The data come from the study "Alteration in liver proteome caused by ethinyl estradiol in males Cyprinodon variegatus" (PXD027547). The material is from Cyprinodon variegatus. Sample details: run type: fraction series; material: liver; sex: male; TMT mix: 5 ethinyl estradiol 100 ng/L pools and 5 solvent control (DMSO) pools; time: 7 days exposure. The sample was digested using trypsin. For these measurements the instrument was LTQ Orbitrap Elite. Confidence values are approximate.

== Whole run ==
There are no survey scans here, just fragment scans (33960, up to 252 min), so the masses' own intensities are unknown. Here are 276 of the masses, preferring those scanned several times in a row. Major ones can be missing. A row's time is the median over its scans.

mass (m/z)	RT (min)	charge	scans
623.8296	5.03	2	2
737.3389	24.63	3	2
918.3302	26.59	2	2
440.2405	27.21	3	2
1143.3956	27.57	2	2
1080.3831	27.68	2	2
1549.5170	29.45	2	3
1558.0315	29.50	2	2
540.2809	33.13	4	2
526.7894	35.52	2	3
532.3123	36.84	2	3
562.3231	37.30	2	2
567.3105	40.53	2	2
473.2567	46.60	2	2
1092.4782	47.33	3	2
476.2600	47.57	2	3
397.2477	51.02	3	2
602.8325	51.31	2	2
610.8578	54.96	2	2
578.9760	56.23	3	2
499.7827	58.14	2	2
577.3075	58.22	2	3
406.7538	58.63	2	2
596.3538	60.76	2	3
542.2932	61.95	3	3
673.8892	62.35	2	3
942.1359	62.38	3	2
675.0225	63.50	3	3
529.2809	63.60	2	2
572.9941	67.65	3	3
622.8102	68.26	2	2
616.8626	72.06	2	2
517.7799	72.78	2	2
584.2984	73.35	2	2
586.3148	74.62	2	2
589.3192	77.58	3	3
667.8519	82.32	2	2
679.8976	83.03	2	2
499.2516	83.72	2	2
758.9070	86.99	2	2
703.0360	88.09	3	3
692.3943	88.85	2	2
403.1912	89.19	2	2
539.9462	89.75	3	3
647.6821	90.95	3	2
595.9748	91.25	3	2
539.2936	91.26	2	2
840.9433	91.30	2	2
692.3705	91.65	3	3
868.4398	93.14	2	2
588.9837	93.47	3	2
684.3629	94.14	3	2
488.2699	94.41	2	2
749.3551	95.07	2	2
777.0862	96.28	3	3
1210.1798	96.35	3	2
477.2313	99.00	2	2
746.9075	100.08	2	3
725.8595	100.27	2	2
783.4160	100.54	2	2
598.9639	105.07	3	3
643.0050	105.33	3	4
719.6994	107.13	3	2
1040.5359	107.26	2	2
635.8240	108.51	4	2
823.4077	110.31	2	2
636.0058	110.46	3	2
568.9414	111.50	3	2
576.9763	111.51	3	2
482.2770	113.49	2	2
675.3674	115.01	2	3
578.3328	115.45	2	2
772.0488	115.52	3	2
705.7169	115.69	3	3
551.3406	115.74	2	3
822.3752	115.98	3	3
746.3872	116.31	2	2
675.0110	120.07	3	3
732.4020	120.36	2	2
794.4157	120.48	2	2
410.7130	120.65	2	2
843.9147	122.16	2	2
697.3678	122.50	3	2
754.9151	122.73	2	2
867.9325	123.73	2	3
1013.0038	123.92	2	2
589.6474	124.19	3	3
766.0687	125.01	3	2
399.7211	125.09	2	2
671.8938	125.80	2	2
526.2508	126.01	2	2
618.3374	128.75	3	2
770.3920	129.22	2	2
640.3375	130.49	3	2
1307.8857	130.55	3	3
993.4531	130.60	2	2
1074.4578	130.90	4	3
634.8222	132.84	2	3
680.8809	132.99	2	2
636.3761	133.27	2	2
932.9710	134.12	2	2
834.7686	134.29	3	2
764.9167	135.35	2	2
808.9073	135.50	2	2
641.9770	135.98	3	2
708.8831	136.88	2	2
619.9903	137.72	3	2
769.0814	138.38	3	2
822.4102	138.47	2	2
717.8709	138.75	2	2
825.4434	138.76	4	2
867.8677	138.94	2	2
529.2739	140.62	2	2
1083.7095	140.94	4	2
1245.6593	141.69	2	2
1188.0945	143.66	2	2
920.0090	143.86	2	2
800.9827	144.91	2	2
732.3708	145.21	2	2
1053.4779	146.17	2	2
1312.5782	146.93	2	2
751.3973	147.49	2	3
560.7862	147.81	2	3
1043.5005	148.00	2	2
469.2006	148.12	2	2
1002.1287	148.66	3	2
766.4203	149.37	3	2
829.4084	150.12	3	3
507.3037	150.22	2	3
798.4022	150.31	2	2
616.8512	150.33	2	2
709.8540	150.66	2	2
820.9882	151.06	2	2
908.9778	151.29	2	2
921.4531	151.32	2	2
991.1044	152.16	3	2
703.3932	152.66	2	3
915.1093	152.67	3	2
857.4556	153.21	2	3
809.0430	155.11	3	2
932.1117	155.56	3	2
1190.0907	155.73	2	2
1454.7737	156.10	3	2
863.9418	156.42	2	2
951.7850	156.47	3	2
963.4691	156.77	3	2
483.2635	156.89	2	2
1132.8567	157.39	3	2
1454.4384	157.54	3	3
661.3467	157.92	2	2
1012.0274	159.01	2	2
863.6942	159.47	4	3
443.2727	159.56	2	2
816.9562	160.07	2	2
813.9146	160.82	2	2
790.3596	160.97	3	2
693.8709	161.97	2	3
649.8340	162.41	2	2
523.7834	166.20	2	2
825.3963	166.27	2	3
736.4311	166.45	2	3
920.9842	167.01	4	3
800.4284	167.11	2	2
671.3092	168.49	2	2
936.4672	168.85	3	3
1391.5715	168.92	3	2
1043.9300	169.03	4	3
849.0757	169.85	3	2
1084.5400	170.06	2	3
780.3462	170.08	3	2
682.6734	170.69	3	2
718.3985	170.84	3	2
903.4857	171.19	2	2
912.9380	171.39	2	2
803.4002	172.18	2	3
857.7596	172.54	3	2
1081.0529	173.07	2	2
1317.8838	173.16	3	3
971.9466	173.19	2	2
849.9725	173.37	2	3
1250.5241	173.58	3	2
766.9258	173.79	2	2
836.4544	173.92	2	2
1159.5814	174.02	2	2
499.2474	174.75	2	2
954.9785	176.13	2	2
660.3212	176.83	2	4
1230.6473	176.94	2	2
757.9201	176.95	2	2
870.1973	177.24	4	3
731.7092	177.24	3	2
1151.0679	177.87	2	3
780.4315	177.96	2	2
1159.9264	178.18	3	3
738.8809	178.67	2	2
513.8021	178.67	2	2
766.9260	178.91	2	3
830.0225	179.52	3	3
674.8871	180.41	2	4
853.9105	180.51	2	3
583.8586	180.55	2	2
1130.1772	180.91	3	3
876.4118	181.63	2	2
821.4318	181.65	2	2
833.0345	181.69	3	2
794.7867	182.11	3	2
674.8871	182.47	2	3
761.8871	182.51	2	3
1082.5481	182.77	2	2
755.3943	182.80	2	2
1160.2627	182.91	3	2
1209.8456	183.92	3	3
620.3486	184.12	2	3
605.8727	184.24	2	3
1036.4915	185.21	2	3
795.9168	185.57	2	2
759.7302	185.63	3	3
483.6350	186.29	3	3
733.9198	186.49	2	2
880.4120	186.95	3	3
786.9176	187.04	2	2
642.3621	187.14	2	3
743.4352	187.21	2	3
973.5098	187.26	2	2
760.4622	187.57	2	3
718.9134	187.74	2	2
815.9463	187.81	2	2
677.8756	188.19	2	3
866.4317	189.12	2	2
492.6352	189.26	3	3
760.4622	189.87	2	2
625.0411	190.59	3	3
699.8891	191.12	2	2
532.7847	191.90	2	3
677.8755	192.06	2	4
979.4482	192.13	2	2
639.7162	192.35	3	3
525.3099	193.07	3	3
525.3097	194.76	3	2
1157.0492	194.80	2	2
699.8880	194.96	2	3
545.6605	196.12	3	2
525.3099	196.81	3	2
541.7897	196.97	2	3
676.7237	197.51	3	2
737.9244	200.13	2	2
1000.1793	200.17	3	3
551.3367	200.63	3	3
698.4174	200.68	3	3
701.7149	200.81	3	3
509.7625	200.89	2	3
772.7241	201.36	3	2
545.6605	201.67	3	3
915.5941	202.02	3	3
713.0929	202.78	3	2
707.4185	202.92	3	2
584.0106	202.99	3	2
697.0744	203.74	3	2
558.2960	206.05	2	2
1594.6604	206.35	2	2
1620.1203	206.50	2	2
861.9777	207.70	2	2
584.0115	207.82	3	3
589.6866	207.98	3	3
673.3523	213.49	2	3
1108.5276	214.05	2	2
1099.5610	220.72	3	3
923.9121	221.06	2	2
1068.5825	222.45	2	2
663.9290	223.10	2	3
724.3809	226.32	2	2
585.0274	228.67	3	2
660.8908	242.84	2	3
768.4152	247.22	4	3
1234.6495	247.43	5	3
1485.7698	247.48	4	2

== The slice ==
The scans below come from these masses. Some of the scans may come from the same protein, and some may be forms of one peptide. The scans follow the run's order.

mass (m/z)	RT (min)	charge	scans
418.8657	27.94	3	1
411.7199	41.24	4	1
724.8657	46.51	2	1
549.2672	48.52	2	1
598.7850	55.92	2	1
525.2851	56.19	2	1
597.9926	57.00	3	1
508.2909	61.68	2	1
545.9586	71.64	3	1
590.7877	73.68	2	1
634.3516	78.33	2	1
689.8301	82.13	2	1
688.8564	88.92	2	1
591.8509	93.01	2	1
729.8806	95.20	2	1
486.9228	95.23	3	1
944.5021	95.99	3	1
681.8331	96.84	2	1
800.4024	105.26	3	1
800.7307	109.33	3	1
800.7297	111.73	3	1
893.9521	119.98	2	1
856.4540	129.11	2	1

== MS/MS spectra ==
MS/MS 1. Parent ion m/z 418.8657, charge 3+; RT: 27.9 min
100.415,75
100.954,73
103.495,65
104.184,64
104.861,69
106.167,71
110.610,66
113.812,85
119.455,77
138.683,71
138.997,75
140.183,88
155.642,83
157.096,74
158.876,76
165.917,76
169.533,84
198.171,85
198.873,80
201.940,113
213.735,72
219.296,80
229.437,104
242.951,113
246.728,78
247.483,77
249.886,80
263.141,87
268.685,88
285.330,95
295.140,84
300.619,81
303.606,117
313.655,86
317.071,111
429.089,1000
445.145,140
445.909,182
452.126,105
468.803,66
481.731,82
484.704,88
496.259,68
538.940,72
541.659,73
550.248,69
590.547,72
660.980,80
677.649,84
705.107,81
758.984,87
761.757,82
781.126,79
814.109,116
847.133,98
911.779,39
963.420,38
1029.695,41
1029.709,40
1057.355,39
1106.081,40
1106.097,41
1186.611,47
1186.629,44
Hits: not identified

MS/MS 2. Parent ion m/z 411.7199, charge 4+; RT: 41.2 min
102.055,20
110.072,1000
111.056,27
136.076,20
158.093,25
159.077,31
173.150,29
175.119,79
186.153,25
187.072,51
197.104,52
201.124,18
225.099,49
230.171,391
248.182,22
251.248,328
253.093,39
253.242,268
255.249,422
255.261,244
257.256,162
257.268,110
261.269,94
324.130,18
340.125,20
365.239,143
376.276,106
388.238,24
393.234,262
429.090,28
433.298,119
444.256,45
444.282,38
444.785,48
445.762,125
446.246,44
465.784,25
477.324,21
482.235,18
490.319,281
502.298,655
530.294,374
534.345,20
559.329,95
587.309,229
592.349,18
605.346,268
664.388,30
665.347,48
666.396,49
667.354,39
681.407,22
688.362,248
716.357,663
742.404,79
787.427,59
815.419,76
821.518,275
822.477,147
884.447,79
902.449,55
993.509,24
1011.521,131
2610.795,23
Hits:
1. [TMT6plex]-YHGEVSHDGGK[TMT6plex] (confidence 0.99)
Ions assigned: 376.276 [y1], 433.298 [y2], 490.319 [y3], 605.346 [y4], 742.404 [y5], 393.234 [b1], 530.294 [b2], 587.309 [b3], 716.357 [b4], 815.419 [b5], 902.449 [b6], 884.447 [b6-H2O], 365.239 [a1], 502.298 [a2], 688.362 [a4], 787.427 [a5], 159.077 [int(GE-CO)], 187.072 [int(GE)], 197.104 [int(SH-CO)], 225.099 [int(SH)], 253.093 [int(HD)], 324.130 [int(HGE)], 340.125 [int(SHD)], 102.055 [immonium E], 110.072 [immonium H], 136.076 [immonium Y], 230.171 [tag ion]

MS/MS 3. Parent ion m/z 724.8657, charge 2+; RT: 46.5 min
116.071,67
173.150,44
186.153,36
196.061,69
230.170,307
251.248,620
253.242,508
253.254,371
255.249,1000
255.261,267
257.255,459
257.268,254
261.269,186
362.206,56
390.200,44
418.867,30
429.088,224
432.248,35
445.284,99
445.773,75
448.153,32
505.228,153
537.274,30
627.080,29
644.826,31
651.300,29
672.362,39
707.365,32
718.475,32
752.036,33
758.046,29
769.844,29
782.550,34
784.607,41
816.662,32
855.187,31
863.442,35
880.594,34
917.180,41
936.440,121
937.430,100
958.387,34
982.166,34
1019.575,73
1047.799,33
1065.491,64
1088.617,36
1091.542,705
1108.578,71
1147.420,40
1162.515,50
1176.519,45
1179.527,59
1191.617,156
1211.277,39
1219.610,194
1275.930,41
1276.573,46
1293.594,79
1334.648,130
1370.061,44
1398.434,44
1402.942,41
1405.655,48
Hits:
1. [TMT6plex]-C[Carbamidomethyl]DK[TMT6plex]NDQNP (confidence 0.65)
Ions assigned: 116.071 [y1], 390.200 [b1], 505.228 [b2], 1091.542 [b5], 1219.610 [b6], 537.274 [b5-H2O++], 362.206 [a1], 1191.617 [a6], 230.170 [tag ion]

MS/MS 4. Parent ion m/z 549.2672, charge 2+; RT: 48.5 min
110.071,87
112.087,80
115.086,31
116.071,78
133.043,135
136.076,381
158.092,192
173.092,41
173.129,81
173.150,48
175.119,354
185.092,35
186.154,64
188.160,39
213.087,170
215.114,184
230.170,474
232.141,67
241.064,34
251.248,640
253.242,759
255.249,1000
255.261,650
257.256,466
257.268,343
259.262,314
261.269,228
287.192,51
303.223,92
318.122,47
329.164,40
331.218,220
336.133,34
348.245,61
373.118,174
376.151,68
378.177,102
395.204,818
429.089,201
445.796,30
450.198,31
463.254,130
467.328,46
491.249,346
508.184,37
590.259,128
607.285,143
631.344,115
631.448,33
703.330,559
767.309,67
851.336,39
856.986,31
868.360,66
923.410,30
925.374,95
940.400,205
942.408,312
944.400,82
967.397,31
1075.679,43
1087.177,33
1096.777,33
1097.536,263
Hits:
1. [TMT6plex]-TC[Carbamidomethyl]PDYGR (confidence 0.98)
Ions assigned: 175.119 [y1], 232.141 [y2], 395.204 [y3], 607.285 [y5], 767.309 [y6], 331.218 [b1], 491.249 [b2], 703.330 [b4], 923.410 [b6], 158.092 [y1-NH3], 215.114 [y2-NH3], 378.177 [y3-NH3], 590.259 [y5-NH3], 303.223 [a1], 463.254 [a2], 373.118 [int(C[Carbamidomethyl]PD)], 376.151 [int(PDY)], 112.087 [immonium R-NH3], 133.043 [immonium C(cam)], 136.076 [immonium Y], 230.170 [tag ion]

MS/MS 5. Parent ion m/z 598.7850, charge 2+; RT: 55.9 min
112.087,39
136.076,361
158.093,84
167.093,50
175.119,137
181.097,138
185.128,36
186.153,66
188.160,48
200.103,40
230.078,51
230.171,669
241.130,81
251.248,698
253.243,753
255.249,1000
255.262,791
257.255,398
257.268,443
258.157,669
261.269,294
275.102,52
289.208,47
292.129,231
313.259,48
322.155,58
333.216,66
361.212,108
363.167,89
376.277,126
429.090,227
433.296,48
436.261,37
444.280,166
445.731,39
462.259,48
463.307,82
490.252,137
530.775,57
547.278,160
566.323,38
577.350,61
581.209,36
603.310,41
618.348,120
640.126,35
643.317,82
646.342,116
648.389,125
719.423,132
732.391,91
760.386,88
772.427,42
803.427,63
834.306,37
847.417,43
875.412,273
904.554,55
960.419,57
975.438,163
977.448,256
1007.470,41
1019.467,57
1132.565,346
Hits:
1. [TMT6plex]-MEGVNDM[Oxidation]R (confidence 0.90)
Ions assigned: 175.119 [y1], 322.155 [y2], 361.212 [b1], 490.252 [b2], 547.278 [b3], 646.342 [b4], 760.386 [b5], 875.412 [b6], 158.093 [y1-NH3], 258.157 [y2-CH4SO], 643.317 [y6-CH4SO], 333.216 [a1], 462.259 [a2], 618.348 [a4], 732.391 [a5], 847.417 [a6], 112.087 [immonium R-NH3], 230.171 [tag ion]

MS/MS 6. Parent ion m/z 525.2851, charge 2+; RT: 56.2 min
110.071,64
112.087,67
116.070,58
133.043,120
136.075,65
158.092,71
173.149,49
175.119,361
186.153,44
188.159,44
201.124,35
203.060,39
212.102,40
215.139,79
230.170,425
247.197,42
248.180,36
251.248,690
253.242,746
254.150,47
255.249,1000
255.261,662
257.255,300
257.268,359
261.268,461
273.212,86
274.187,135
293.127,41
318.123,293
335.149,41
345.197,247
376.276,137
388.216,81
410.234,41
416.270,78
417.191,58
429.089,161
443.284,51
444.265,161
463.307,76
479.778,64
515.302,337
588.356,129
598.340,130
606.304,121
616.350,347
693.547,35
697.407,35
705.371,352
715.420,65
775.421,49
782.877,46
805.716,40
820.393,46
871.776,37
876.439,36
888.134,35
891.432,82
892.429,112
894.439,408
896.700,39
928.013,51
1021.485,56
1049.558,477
Hits:
1. [TMT6plex]-DVATVC[Carbamidomethyl]R (confidence 0.98)
Ions assigned: 175.119 [y1], 335.149 [y2], 606.304 [y5], 705.371 [y6], 345.197 [b1], 444.265 [b2], 515.302 [b3], 616.350 [b4], 715.420 [b5], 158.092 [y1-NH3], 318.123 [y2-NH3], 417.191 [y3-NH3], 598.340 [b4-H2O], 697.407 [b5-H2O], 416.270 [a2], 588.356 [a4], 1049.558 [p], 112.087 [immonium R-NH3], 133.043 [immonium C(cam)], 230.170 [tag ion]

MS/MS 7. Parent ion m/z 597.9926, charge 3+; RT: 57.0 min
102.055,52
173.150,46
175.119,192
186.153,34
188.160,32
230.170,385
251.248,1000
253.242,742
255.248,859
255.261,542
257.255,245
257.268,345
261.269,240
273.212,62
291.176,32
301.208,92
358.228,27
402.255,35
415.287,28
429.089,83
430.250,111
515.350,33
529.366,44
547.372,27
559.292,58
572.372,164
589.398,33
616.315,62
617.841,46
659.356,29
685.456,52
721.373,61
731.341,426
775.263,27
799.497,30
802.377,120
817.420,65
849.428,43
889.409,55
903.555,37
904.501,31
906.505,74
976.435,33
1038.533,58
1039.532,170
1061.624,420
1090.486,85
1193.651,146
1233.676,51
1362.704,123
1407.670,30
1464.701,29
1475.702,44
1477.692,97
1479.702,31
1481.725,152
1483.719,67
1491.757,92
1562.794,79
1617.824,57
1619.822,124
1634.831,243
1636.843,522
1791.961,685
Hits:
1. [TMT6plex]-AEEGDASSNLGK[TMT6plex]R (confidence 0.99)
Ions assigned: 175.119 [y1], 589.398 [y3], 903.555 [y6], 1061.624 [y8], 1233.676 [y10], 1362.704 [y11], 1491.757 [y12], 301.208 [b1], 430.250 [b2], 559.292 [b3], 616.315 [b4], 731.341 [b5], 802.377 [b6], 889.409 [b7], 976.435 [b8], 1090.486 [b9], 515.350 [y2-NH3], 572.372 [y3-NH3], 685.456 [y4-NH3], 799.497 [y5-NH3], 273.212 [a1], 402.255 [a2], 1791.961 [p], 102.055 [immonium E], 230.170 [tag ion]

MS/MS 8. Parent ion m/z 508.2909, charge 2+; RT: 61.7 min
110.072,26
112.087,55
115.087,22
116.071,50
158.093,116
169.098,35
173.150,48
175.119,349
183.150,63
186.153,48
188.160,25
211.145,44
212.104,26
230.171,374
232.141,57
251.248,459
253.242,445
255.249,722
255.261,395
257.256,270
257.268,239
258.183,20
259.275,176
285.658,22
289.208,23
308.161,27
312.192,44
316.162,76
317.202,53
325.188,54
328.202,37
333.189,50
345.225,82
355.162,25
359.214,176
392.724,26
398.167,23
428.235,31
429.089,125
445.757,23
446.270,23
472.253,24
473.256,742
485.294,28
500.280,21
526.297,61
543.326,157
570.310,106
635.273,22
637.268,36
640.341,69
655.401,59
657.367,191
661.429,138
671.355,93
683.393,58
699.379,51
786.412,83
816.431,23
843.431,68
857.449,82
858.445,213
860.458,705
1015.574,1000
Hits:
1. [TMT6plex]-ENPITGR (confidence 0.99)
Ions assigned: 175.119 [y1], 232.141 [y2], 333.189 [y3], 446.270 [y4], 543.326 [y5], 657.367 [y6], 359.214 [b1], 473.256 [b2], 570.310 [b3], 683.393 [b4], 158.093 [y1-NH3], 316.162 [y3-NH3], 526.297 [y5-NH3], 640.341 [y6-NH3], 655.401 [a4], 1015.574 [p], 312.192 [int(PIT)], 325.188 [int(NPI)], 112.087 [immonium R-NH3], 230.171 [tag ion]

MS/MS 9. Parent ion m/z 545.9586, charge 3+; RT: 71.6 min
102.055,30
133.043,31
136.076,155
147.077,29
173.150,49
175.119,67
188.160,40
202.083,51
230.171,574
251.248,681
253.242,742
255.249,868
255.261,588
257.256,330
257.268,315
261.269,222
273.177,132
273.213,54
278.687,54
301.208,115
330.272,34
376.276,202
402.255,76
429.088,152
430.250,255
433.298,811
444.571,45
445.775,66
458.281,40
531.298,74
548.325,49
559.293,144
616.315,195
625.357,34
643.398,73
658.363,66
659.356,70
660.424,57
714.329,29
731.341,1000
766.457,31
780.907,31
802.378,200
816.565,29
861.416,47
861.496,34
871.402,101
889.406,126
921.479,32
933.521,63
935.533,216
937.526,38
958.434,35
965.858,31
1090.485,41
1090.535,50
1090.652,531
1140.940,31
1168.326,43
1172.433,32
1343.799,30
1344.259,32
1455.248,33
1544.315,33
Relative to scan 7, the neutral mass is about 156.10 Da lighter. Shared peaks include that scan's b1, b2, b3, b4, b5, b6, b7 and b9. Moved by the same mass: scan 7's y3 to 433.298 (y2 here).
Hits:
1. [TMT6plex]-AEEGDASSNLGK[TMT6plex] (confidence 0.99)
Ions assigned: 376.276 [y1], 433.298 [y2], 660.424 [y4], 301.208 [b1], 430.250 [b2], 559.293 [b3], 616.315 [b4], 731.341 [b5], 802.378 [b6], 889.406 [b7], 1090.485 [b9], 643.398 [y4-NH3], 871.402 [b7-H2O], 958.434 [b8-H2O], 273.213 [a1], 402.255 [a2], 531.298 [a3], 861.416 [a7], 102.055 [immonium E], 230.171 [tag ion]

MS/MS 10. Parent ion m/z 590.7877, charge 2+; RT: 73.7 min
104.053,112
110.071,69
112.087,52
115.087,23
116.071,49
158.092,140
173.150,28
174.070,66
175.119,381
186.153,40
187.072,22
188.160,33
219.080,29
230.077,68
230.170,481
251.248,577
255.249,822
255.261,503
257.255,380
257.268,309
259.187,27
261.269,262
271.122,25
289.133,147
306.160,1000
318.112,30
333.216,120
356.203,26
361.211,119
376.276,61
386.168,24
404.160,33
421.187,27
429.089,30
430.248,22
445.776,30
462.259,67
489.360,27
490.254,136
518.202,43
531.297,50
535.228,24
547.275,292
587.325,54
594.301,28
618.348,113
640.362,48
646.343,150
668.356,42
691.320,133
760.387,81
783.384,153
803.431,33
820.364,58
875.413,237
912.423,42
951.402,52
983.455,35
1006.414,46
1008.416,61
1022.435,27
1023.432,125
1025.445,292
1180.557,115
Against scan 5, this peptide measures about 15.99 Da lighter. The peaks in common include that scan's b1, b2, b3, b4, b5, b6 and y1. Shifted by that mass: scan 5's y2 to 306.160.
Hits:
1. [TMT6plex]-MEGVNDMR (confidence 0.99)
Ions assigned: 175.119 [y1], 306.160 [y2], 421.187 [y3], 535.228 [y4], 691.320 [y6], 820.364 [y7], 361.211 [b1], 490.254 [b2], 547.275 [b3], 646.343 [b4], 760.387 [b5], 875.413 [b6], 158.092 [y1-NH3], 289.133 [y2-NH3], 404.160 [y3-NH3], 518.202 [y4-NH3], 333.216 [a1], 462.259 [a2], 618.348 [a4], 386.168 [int(GVND)], 104.053 [immonium M], 112.087 [immonium R-NH3], 230.170 [tag ion]

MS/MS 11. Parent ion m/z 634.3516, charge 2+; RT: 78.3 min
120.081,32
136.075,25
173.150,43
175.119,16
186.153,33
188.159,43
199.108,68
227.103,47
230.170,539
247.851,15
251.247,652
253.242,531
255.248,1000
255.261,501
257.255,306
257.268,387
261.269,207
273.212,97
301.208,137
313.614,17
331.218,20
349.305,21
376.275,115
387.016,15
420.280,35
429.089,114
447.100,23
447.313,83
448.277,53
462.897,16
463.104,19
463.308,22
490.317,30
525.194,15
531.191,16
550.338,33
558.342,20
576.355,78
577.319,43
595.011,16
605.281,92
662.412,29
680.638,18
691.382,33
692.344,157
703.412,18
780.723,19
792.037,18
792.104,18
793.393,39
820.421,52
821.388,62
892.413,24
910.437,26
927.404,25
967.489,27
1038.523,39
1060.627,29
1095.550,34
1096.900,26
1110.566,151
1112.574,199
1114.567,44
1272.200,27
Hits:
1. [TMT6plex]-AFEDEAK[TMT6plex] (confidence 0.99)
Ions assigned: 376.275 [y1], 447.313 [y2], 576.355 [y3], 691.382 [y4], 820.421 [y5], 967.489 [y6], 301.208 [b1], 448.277 [b2], 577.319 [b3], 692.344 [b4], 821.388 [b5], 558.342 [y3-H2O], 273.212 [a1], 420.280 [a2], 793.393 [a5], 120.081 [immonium F], 230.170 [tag ion]

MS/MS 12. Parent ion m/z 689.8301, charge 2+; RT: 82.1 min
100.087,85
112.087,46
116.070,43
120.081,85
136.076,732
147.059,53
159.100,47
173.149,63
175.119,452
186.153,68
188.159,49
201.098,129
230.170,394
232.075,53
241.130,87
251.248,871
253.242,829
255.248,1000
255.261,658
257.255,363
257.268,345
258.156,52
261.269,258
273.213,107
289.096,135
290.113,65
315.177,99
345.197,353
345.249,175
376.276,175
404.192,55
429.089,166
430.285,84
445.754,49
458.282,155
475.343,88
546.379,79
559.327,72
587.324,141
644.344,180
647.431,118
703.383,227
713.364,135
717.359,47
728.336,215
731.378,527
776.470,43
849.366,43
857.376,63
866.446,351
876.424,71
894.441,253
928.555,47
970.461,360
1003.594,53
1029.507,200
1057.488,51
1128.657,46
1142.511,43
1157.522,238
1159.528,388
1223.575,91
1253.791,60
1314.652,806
Hits:
1. [TMT6plex]-DLEGSYYM[Oxidation]R (confidence 0.99)
Ions assigned: 175.119 [y1], 345.197 [b1], 458.282 [b2], 587.324 [b3], 644.344 [b4], 731.378 [b5], 894.441 [b6], 258.156 [y2-CH4SO], 728.336 [y6-CH4SO], 857.376 [y7-CH4SO], 970.461 [y8-CH4SO], 713.364 [b5-H2O], 876.424 [b6-H2O], 430.285 [a2], 559.327 [a3], 703.383 [a5], 866.446 [a6], 112.087 [immonium R-NH3], 136.076 [immonium Y], 230.170 [tag ion]

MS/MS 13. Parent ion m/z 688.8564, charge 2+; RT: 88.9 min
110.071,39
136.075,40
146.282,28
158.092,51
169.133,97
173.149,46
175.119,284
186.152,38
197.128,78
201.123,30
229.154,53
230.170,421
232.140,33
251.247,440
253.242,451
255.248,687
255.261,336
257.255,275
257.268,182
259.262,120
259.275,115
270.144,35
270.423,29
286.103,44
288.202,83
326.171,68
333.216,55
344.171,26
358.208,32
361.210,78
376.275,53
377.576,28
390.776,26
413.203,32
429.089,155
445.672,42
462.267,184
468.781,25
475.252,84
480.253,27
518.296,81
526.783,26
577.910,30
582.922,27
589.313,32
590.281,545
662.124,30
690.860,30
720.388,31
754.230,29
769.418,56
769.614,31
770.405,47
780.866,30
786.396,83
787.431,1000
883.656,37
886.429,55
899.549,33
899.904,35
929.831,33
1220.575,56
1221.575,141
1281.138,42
Hits:
1. [TMT6plex]-MNDPVESSLR (confidence 0.99)
Ions assigned: 175.119 [y1], 288.202 [y2], 462.267 [y4], 787.431 [y7], 361.210 [b1], 475.252 [b2], 590.281 [b3], 786.396 [b5], 158.092 [y1-NH3], 358.208 [y3-NH3], 769.418 [y7-H2O], 770.405 [y7-NH3], 333.216 [a1], 326.171 [int(PVE)], 413.203 [int(PVES)], 230.170 [tag ion]

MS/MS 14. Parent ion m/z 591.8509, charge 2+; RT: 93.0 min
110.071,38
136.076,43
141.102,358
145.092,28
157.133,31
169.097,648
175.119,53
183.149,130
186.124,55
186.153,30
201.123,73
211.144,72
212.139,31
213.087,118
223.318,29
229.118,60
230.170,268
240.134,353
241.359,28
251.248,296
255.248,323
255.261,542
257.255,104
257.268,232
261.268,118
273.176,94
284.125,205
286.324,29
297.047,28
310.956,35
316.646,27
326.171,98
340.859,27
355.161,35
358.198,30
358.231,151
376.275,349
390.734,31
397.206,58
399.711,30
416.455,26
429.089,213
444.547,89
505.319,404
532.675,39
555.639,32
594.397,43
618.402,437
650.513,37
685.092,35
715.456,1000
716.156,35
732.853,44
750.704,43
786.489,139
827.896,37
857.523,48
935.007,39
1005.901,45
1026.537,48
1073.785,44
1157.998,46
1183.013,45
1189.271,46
Hits:
1. IDPAAPLEK[TMT6plex] (confidence 0.99)
Ions assigned: 376.275 [y1], 505.319 [y2], 618.402 [y3], 715.456 [y4], 358.231 [y4++], 786.489 [y5], 857.523 [y6], 229.118 [b2], 326.171 [b3], 397.206 [b4], 201.123 [a2], 240.134 [int(PAA)], 284.125 [int(DPA)], 355.161 [int(DPAA)], 230.170 [tag ion]

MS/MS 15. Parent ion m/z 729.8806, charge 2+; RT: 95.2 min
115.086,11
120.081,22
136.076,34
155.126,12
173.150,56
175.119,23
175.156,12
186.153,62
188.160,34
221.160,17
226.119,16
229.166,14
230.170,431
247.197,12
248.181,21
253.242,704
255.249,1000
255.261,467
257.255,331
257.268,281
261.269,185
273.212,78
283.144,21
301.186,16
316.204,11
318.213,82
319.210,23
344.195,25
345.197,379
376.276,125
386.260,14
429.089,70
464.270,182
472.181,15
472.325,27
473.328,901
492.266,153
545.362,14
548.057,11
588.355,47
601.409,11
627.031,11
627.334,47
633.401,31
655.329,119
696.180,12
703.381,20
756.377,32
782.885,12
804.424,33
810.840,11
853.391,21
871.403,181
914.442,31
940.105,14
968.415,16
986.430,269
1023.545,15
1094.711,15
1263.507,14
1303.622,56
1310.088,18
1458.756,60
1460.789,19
Hits:
1. [TMT6plex]-DFYTDDPK[TMT6plex] (confidence 0.99)
Ions assigned: 376.276 [y1], 473.328 [y2], 588.355 [y3], 703.381 [y4], 804.424 [y5], 345.197 [b1], 492.266 [b2], 655.329 [b3], 756.377 [b4], 871.403 [b5], 986.430 [b6], 853.391 [b5-H2O], 968.415 [b6-H2O], 464.270 [a2], 627.334 [a3], 1458.756 [p], 120.081 [immonium F], 136.076 [immonium Y], 230.170 [tag ion]

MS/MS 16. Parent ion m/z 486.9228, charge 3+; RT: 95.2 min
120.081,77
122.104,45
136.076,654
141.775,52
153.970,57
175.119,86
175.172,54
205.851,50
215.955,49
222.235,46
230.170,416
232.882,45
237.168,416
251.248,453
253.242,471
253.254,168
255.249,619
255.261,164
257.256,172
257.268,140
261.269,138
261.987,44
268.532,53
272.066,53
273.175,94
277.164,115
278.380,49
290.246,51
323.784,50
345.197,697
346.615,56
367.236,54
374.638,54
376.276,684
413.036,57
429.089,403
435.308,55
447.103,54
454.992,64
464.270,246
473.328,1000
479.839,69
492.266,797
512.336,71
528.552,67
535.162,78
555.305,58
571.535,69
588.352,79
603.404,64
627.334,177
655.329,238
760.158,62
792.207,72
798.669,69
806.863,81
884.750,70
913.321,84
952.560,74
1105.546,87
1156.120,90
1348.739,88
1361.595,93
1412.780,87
The same neutral mass as scan 15, at another charge and at about the same time. Shared peaks include that scan's b1, b2, b3, y1, y2 and y3.
Hits:
1. [TMT6plex]-DFYTDDPK[TMT6plex] (confidence 0.98)
Ions assigned: 376.276 [y1], 473.328 [y2], 237.168 [y2++], 588.352 [y3], 345.197 [b1], 492.266 [b2], 655.329 [b3], 464.270 [a2], 627.334 [a3], 120.081 [immonium F], 136.076 [immonium Y], 230.170 [tag ion]

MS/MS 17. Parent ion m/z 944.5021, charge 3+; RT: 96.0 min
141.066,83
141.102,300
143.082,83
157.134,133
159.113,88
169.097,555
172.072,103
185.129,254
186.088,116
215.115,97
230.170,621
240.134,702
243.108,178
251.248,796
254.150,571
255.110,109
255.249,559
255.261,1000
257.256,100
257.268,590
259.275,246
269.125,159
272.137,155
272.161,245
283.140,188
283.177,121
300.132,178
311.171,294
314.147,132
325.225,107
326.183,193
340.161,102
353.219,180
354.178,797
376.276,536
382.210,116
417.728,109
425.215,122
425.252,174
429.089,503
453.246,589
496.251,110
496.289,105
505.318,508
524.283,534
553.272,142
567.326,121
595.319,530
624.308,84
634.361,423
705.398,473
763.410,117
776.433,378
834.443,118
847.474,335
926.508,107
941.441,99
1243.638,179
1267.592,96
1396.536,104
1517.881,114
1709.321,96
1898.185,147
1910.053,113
Hits:
1. LASVPAGGAVAAPAAAGGGAAGGGGAPAAAEEK[TMT6plex] (confidence 0.90)
Ions assigned: 376.276 [y1], 505.318 [y2], 634.361 [y3], 705.398 [y4], 776.433 [y5], 847.474 [y6], 1243.638 [y12], 185.129 [b2], 272.161 [b3], 926.508 [y7-H2O], 254.150 [b3-H2O], 353.219 [b4-H2O], 157.134 [a2], 172.072 [int(GGG)], 186.088 [int(AGG)], 240.134 [int(AAP)], 243.108 [int(AGGG)], 283.140 [int(PAGG)], 311.171 [int(AAPA)], 354.178 [int(PAGGA)], 425.215 [int(PAAAGG)], 453.246 [int(PAGGAV)], 230.170 [tag ion]

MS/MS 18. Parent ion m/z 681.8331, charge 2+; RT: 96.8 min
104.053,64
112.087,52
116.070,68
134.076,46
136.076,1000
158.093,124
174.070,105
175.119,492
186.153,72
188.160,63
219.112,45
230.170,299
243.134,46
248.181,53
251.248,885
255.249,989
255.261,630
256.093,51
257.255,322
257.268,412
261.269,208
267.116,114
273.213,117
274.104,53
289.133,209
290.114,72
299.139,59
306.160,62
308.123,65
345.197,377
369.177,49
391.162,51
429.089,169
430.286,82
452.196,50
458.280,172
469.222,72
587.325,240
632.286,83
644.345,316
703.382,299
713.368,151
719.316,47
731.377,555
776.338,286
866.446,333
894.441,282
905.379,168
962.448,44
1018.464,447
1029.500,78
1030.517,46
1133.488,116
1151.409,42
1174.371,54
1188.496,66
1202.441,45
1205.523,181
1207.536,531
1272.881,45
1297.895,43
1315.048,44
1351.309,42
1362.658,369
Against scan 12, the neutral mass is about 15.99 Da lighter. Shared peaks include that scan's b1, b2, b3, b4, b5, b6 and y1.
Hits:
1. [TMT6plex]-DLEGSYYMR (confidence 0.99)
Ions assigned: 175.119 [y1], 306.160 [y2], 469.222 [y3], 632.286 [y4], 719.316 [y5], 776.338 [y6], 905.379 [y7], 1018.464 [y8], 345.197 [b1], 458.280 [b2], 587.325 [b3], 644.345 [b4], 731.377 [b5], 894.441 [b6], 158.093 [y1-NH3], 289.133 [y2-NH3], 452.196 [y3-NH3], 713.368 [b5-H2O], 430.286 [a2], 703.382 [a5], 866.446 [a6], 1362.658 [p], 243.134 [int(LE)], 256.093 [int(EGS-H2O)], 274.104 [int(EGS)], 290.114 [int(GSY-H2O)], 308.123 [int(GSY)], 104.053 [immonium M], 112.087 [immonium R-NH3], 136.076 [immonium Y], 230.170 [tag ion]

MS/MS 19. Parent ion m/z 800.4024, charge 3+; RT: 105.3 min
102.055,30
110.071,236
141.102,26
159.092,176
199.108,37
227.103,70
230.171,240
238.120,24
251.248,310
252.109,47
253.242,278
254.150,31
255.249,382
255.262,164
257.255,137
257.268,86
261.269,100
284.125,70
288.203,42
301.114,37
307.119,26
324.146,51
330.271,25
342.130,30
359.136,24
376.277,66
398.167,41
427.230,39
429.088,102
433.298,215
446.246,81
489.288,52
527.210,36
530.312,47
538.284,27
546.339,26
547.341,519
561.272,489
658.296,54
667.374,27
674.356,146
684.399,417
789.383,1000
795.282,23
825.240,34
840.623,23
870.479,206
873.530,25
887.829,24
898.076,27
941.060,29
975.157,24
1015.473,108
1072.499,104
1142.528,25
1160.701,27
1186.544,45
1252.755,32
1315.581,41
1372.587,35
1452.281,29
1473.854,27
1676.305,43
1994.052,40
Hits:
1. [TMT6plex]-TDDIDPEGNETIWHNGK[TMT6plex] (confidence 0.99)
Ions assigned: 376.277 [y1], 433.298 [y2], 547.341 [y3], 684.399 [y4], 870.479 [y5], 446.246 [b2], 561.272 [b3], 674.356 [b4], 789.383 [b5], 1015.473 [b7], 1072.499 [b8], 1186.544 [b9], 1315.581 [b10], 530.312 [y3-NH3], 667.374 [y4-NH3], 427.230 [y5-NH3++], 199.108 [int(PE-CO)], 227.103 [int(PE)], 252.109 [int(HN)], 284.125 [int(PEG)], 301.114 [int(EGN)], 324.146 [int(WH)], 342.130 [int(DPE)], 398.167 [int(PEGN)], 527.210 [int(PEGNE)], 102.055 [immonium E], 110.071 [immonium H], 159.092 [immonium W], 230.171 [tag ion]

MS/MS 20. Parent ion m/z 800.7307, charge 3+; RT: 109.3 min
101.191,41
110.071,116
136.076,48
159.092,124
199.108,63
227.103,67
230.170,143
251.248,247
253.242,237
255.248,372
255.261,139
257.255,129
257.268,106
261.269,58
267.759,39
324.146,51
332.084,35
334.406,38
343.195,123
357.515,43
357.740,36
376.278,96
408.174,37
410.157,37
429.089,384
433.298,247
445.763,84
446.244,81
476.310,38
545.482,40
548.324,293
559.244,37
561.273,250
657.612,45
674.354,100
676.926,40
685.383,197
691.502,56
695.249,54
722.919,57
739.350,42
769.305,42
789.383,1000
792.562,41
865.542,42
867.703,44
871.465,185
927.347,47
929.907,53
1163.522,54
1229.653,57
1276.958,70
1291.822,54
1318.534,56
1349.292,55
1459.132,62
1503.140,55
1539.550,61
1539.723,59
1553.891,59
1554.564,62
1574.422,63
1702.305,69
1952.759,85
Relative to scan 19, the neutral mass is about 0.98 Da heavier. The peaks in common include that scan's b2, b3, b4, b5, y1 and y2. Shifted by that mass: scan 19's y3 to 548.324, y4 to 685.383, y5 to 871.465.
Hits:
1. [TMT6plex]-TDDIDPEGNETIWHN[Deamidated]GK[TMT6plex] (confidence 0.99)
Ions assigned: 376.278 [y1], 433.298 [y2], 548.324 [y3], 685.383 [y4], 343.195 [y4++], 871.465 [y5], 446.244 [b2], 561.273 [b3], 674.354 [b4], 789.383 [b5], 199.108 [int(PE-CO)], 227.103 [int(PE)], 324.146 [int(WH)], 110.071 [immonium H], 159.092 [immonium W], 230.170 [tag ion]

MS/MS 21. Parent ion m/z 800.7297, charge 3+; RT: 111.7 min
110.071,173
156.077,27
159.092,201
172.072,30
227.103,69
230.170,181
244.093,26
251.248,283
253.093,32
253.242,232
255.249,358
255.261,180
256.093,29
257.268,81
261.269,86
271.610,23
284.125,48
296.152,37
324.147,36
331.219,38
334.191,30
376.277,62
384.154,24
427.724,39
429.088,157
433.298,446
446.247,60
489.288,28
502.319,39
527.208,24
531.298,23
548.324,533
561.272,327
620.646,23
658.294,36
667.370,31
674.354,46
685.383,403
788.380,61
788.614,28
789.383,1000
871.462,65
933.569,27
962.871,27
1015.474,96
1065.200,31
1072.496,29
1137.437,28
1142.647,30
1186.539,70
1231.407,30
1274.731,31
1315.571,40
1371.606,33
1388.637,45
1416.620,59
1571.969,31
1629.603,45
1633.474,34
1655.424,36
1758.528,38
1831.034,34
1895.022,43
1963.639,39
Same precursor as scan 20, but 2 min later. Recurring here: that scan's b3, b4, b5, y1, y2, y3, y4 and y5.
Hits:
1. [TMT6plex]-TDDIDPEGNETIWHN[Deamidated]GK[TMT6plex] (confidence 0.99)
Ions assigned: 376.277 [y1], 433.298 [y2], 548.324 [y3], 685.383 [y4], 871.462 [y5], 331.219 [b1], 446.247 [b2], 561.272 [b3], 674.354 [b4], 789.383 [b5], 1015.474 [b7], 1072.496 [b8], 1186.539 [b9], 1315.571 [b10], 1416.620 [b11], 531.298 [y3-NH3], 667.370 [y4-H2O], 427.724 [y5-NH3++], 1388.637 [a11], 172.072 [int(GN)], 227.103 [int(PE)], 244.093 [int(NE)], 253.093 [int(HN[Deamidated])], 284.125 [int(PEG)], 296.152 [int(WH-CO)], 324.147 [int(WH)], 527.208 [int(PEGNE)], 110.071 [immonium H], 159.092 [immonium W], 230.170 [tag ion]

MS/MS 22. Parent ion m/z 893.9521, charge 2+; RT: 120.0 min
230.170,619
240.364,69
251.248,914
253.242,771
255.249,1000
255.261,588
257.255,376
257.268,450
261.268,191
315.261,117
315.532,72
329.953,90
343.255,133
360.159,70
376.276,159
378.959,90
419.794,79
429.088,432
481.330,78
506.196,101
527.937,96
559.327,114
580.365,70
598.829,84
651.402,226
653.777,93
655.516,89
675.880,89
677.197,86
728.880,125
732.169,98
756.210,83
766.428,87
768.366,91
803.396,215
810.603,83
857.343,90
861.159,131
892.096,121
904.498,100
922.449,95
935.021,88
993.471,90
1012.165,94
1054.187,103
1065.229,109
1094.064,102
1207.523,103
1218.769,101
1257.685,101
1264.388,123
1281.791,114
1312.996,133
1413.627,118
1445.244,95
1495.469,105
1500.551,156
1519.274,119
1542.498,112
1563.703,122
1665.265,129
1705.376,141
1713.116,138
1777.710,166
Hits:
1. [TMT6plex]-LTDEDMSDAGFK[TMT6plex] (confidence 0.90)
Ions assigned: 376.276 [y1], 580.365 [y3], 651.402 [y4], 766.428 [y5], 343.255 [b1], 559.327 [b3], 803.396 [b5], 1207.523 [b9], 315.261 [a1], 230.170 [tag ion]

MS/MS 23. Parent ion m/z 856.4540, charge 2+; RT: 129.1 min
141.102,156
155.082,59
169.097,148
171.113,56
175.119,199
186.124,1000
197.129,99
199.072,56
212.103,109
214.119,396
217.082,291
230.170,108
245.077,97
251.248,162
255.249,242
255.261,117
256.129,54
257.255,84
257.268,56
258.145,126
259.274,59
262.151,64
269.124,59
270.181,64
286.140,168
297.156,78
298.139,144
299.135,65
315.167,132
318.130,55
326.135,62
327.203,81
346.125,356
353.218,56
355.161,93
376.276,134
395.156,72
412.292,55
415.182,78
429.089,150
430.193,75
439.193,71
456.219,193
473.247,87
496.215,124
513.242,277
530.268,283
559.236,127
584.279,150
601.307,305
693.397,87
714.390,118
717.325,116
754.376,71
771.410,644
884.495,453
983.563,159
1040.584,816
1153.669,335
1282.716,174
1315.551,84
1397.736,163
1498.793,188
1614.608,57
Hits:
1. NVTDEIGVLGIAGPNSR (confidence 0.99)
Ions assigned: 175.119 [y1], 262.151 [y2], 473.247 [y4], 530.268 [y5], 601.307 [y6], 714.390 [y7], 771.410 [y8], 884.495 [y9], 983.563 [y10], 1040.584 [y11], 1153.669 [y12], 1282.716 [y13], 1397.736 [y14], 1498.793 [y15], 214.119 [b2], 315.167 [b3], 430.193 [b4], 559.236 [b5], 456.219 [y4-NH3], 513.242 [y5-NH3], 584.279 [y6-NH3], 297.156 [b3-H2O], 298.139 [b3-NH3], 186.124 [a2], 155.082 [int(GP)], 171.113 [int(IG)], 199.072 [int(TD-H2O)], 212.103 [int(PN)], 217.082 [int(TD)], 245.077 [int(DE)], 269.124 [int(GPN)], 270.181 [int(IGV)], 299.135 [int(PNS)], 327.203 [int(GVLG)], 346.125 [int(TDE)], 415.182 [int(DEIG)]

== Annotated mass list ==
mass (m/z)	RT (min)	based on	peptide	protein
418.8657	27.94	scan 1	unassigned	-
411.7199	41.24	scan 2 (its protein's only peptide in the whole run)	[TMT6plex]-YHGEVSHDGGK[TMT6plex]	Glyceraldehyde-3-phosphate dehydrogenase (A0A3Q2CDY5) (rests on one peptide)
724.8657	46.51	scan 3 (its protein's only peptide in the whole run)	[TMT6plex]-C[Carbamidomethyl]DK[TMT6plex]NDQNP (uncertain)	Sorbitol dehydrogenase (A0A3Q2EBA6), if the peptide is right (rests on one peptide)
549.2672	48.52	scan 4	[TMT6plex]-TC[Carbamidomethyl]PDYGR	Aldehyde dehydrogenase (A0A3Q2CZ18)
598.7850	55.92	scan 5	[TMT6plex]-MEGVNDM[Oxidation]R	Aldehyde dehydrogenase (A0A3Q2CZ18)
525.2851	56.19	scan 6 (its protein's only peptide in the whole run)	[TMT6plex]-DVATVC[Carbamidomethyl]R	Methionine adenosyltransferase 2 subunit beta (A0A3Q2D0W7) (rests on one peptide)
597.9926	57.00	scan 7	[TMT6plex]-AEEGDASSNLGK[TMT6plex]R	Dimethylglycine dehydrogenase, mitochondrial (A0A3Q2CYX2)
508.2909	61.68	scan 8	[TMT6plex]-ENPITGR	Proliferation-associated 2G4, a (A0A3Q2DKN0)
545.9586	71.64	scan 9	[TMT6plex]-AEEGDASSNLGK[TMT6plex]	Dimethylglycine dehydrogenase, mitochondrial (A0A3Q2CYX2)
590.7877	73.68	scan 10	[TMT6plex]-MEGVNDMR	Aldehyde dehydrogenase (A0A3Q2CZ18)
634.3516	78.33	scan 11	[TMT6plex]-AFEDEAK[TMT6plex]	Proliferation-associated 2G4, a (A0A3Q2DKN0)
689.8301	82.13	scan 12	[TMT6plex]-DLEGSYYM[Oxidation]R	Dimethylglycine dehydrogenase, mitochondrial (A0A3Q2CYX2)
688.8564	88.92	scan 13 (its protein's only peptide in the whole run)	[TMT6plex]-MNDPVESSLR	ANK3 (rests on one peptide)
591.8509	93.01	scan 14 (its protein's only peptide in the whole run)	IDPAAPLEK[TMT6plex]	Alcohol dehydrogenase 1-like (A0A3Q2GMJ4) (rests on one peptide)
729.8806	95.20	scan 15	[TMT6plex]-DFYTDDPK[TMT6plex]	Aldehyde dehydrogenase (A0A3Q2CZ18)
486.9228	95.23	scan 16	[TMT6plex]-DFYTDDPK[TMT6plex]	Aldehyde dehydrogenase (A0A3Q2CZ18)
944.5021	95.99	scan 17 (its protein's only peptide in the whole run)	LASVPAGGAVAAPAAAGGGAAGGGGAPAAAEEK[TMT6plex]	Large ribosomal subunit protein P2 (A0A3Q2CU71) (rests on one peptide)
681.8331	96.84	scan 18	[TMT6plex]-DLEGSYYMR	Dimethylglycine dehydrogenase, mitochondrial (A0A3Q2CYX2)
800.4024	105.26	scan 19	[TMT6plex]-TDDIDPEGNETIWHNGK[TMT6plex]	Dimethylglycine dehydrogenase, mitochondrial (A0A3Q2CYX2)
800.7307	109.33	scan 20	[TMT6plex]-TDDIDPEGNETIWHN[Deamidated]GK[TMT6plex]	Dimethylglycine dehydrogenase, mitochondrial (A0A3Q2CYX2)
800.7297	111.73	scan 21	[TMT6plex]-TDDIDPEGNETIWHN[Deamidated]GK[TMT6plex]	Dimethylglycine dehydrogenase, mitochondrial (A0A3Q2CYX2)
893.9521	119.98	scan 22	[TMT6plex]-LTDEDMSDAGFK[TMT6plex]	Dimethylglycine dehydrogenase, mitochondrial (A0A3Q2CYX2)
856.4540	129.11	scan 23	NVTDEIGVLGIAGPNSR	Dimethylglycine dehydrogenase, mitochondrial (A0A3Q2CYX2)

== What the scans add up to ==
- Scans 4, 5, 10, 15 and 16: 3 peptides of Aldehyde dehydrogenase (A0A3Q2CZ18). These scans cover residues 270-284 and 435-442 of its 489 residues.
- Scans 7, 9, 12, 18, 19, 20, 21, 22 and 23: 6 peptides of Dimethylglycine dehydrogenase, mitochondrial (A0A3Q2CYX2). These scans cover residues 38-50, 298-306, 627-643, 649-660 and 784-800 of its 870 residues.
- Scans 8 and 11: 2 peptides of Proliferation-associated 2G4, a (A0A3Q2DKN0). These scans cover residues 130-136 and 280-286 of its 391 residues.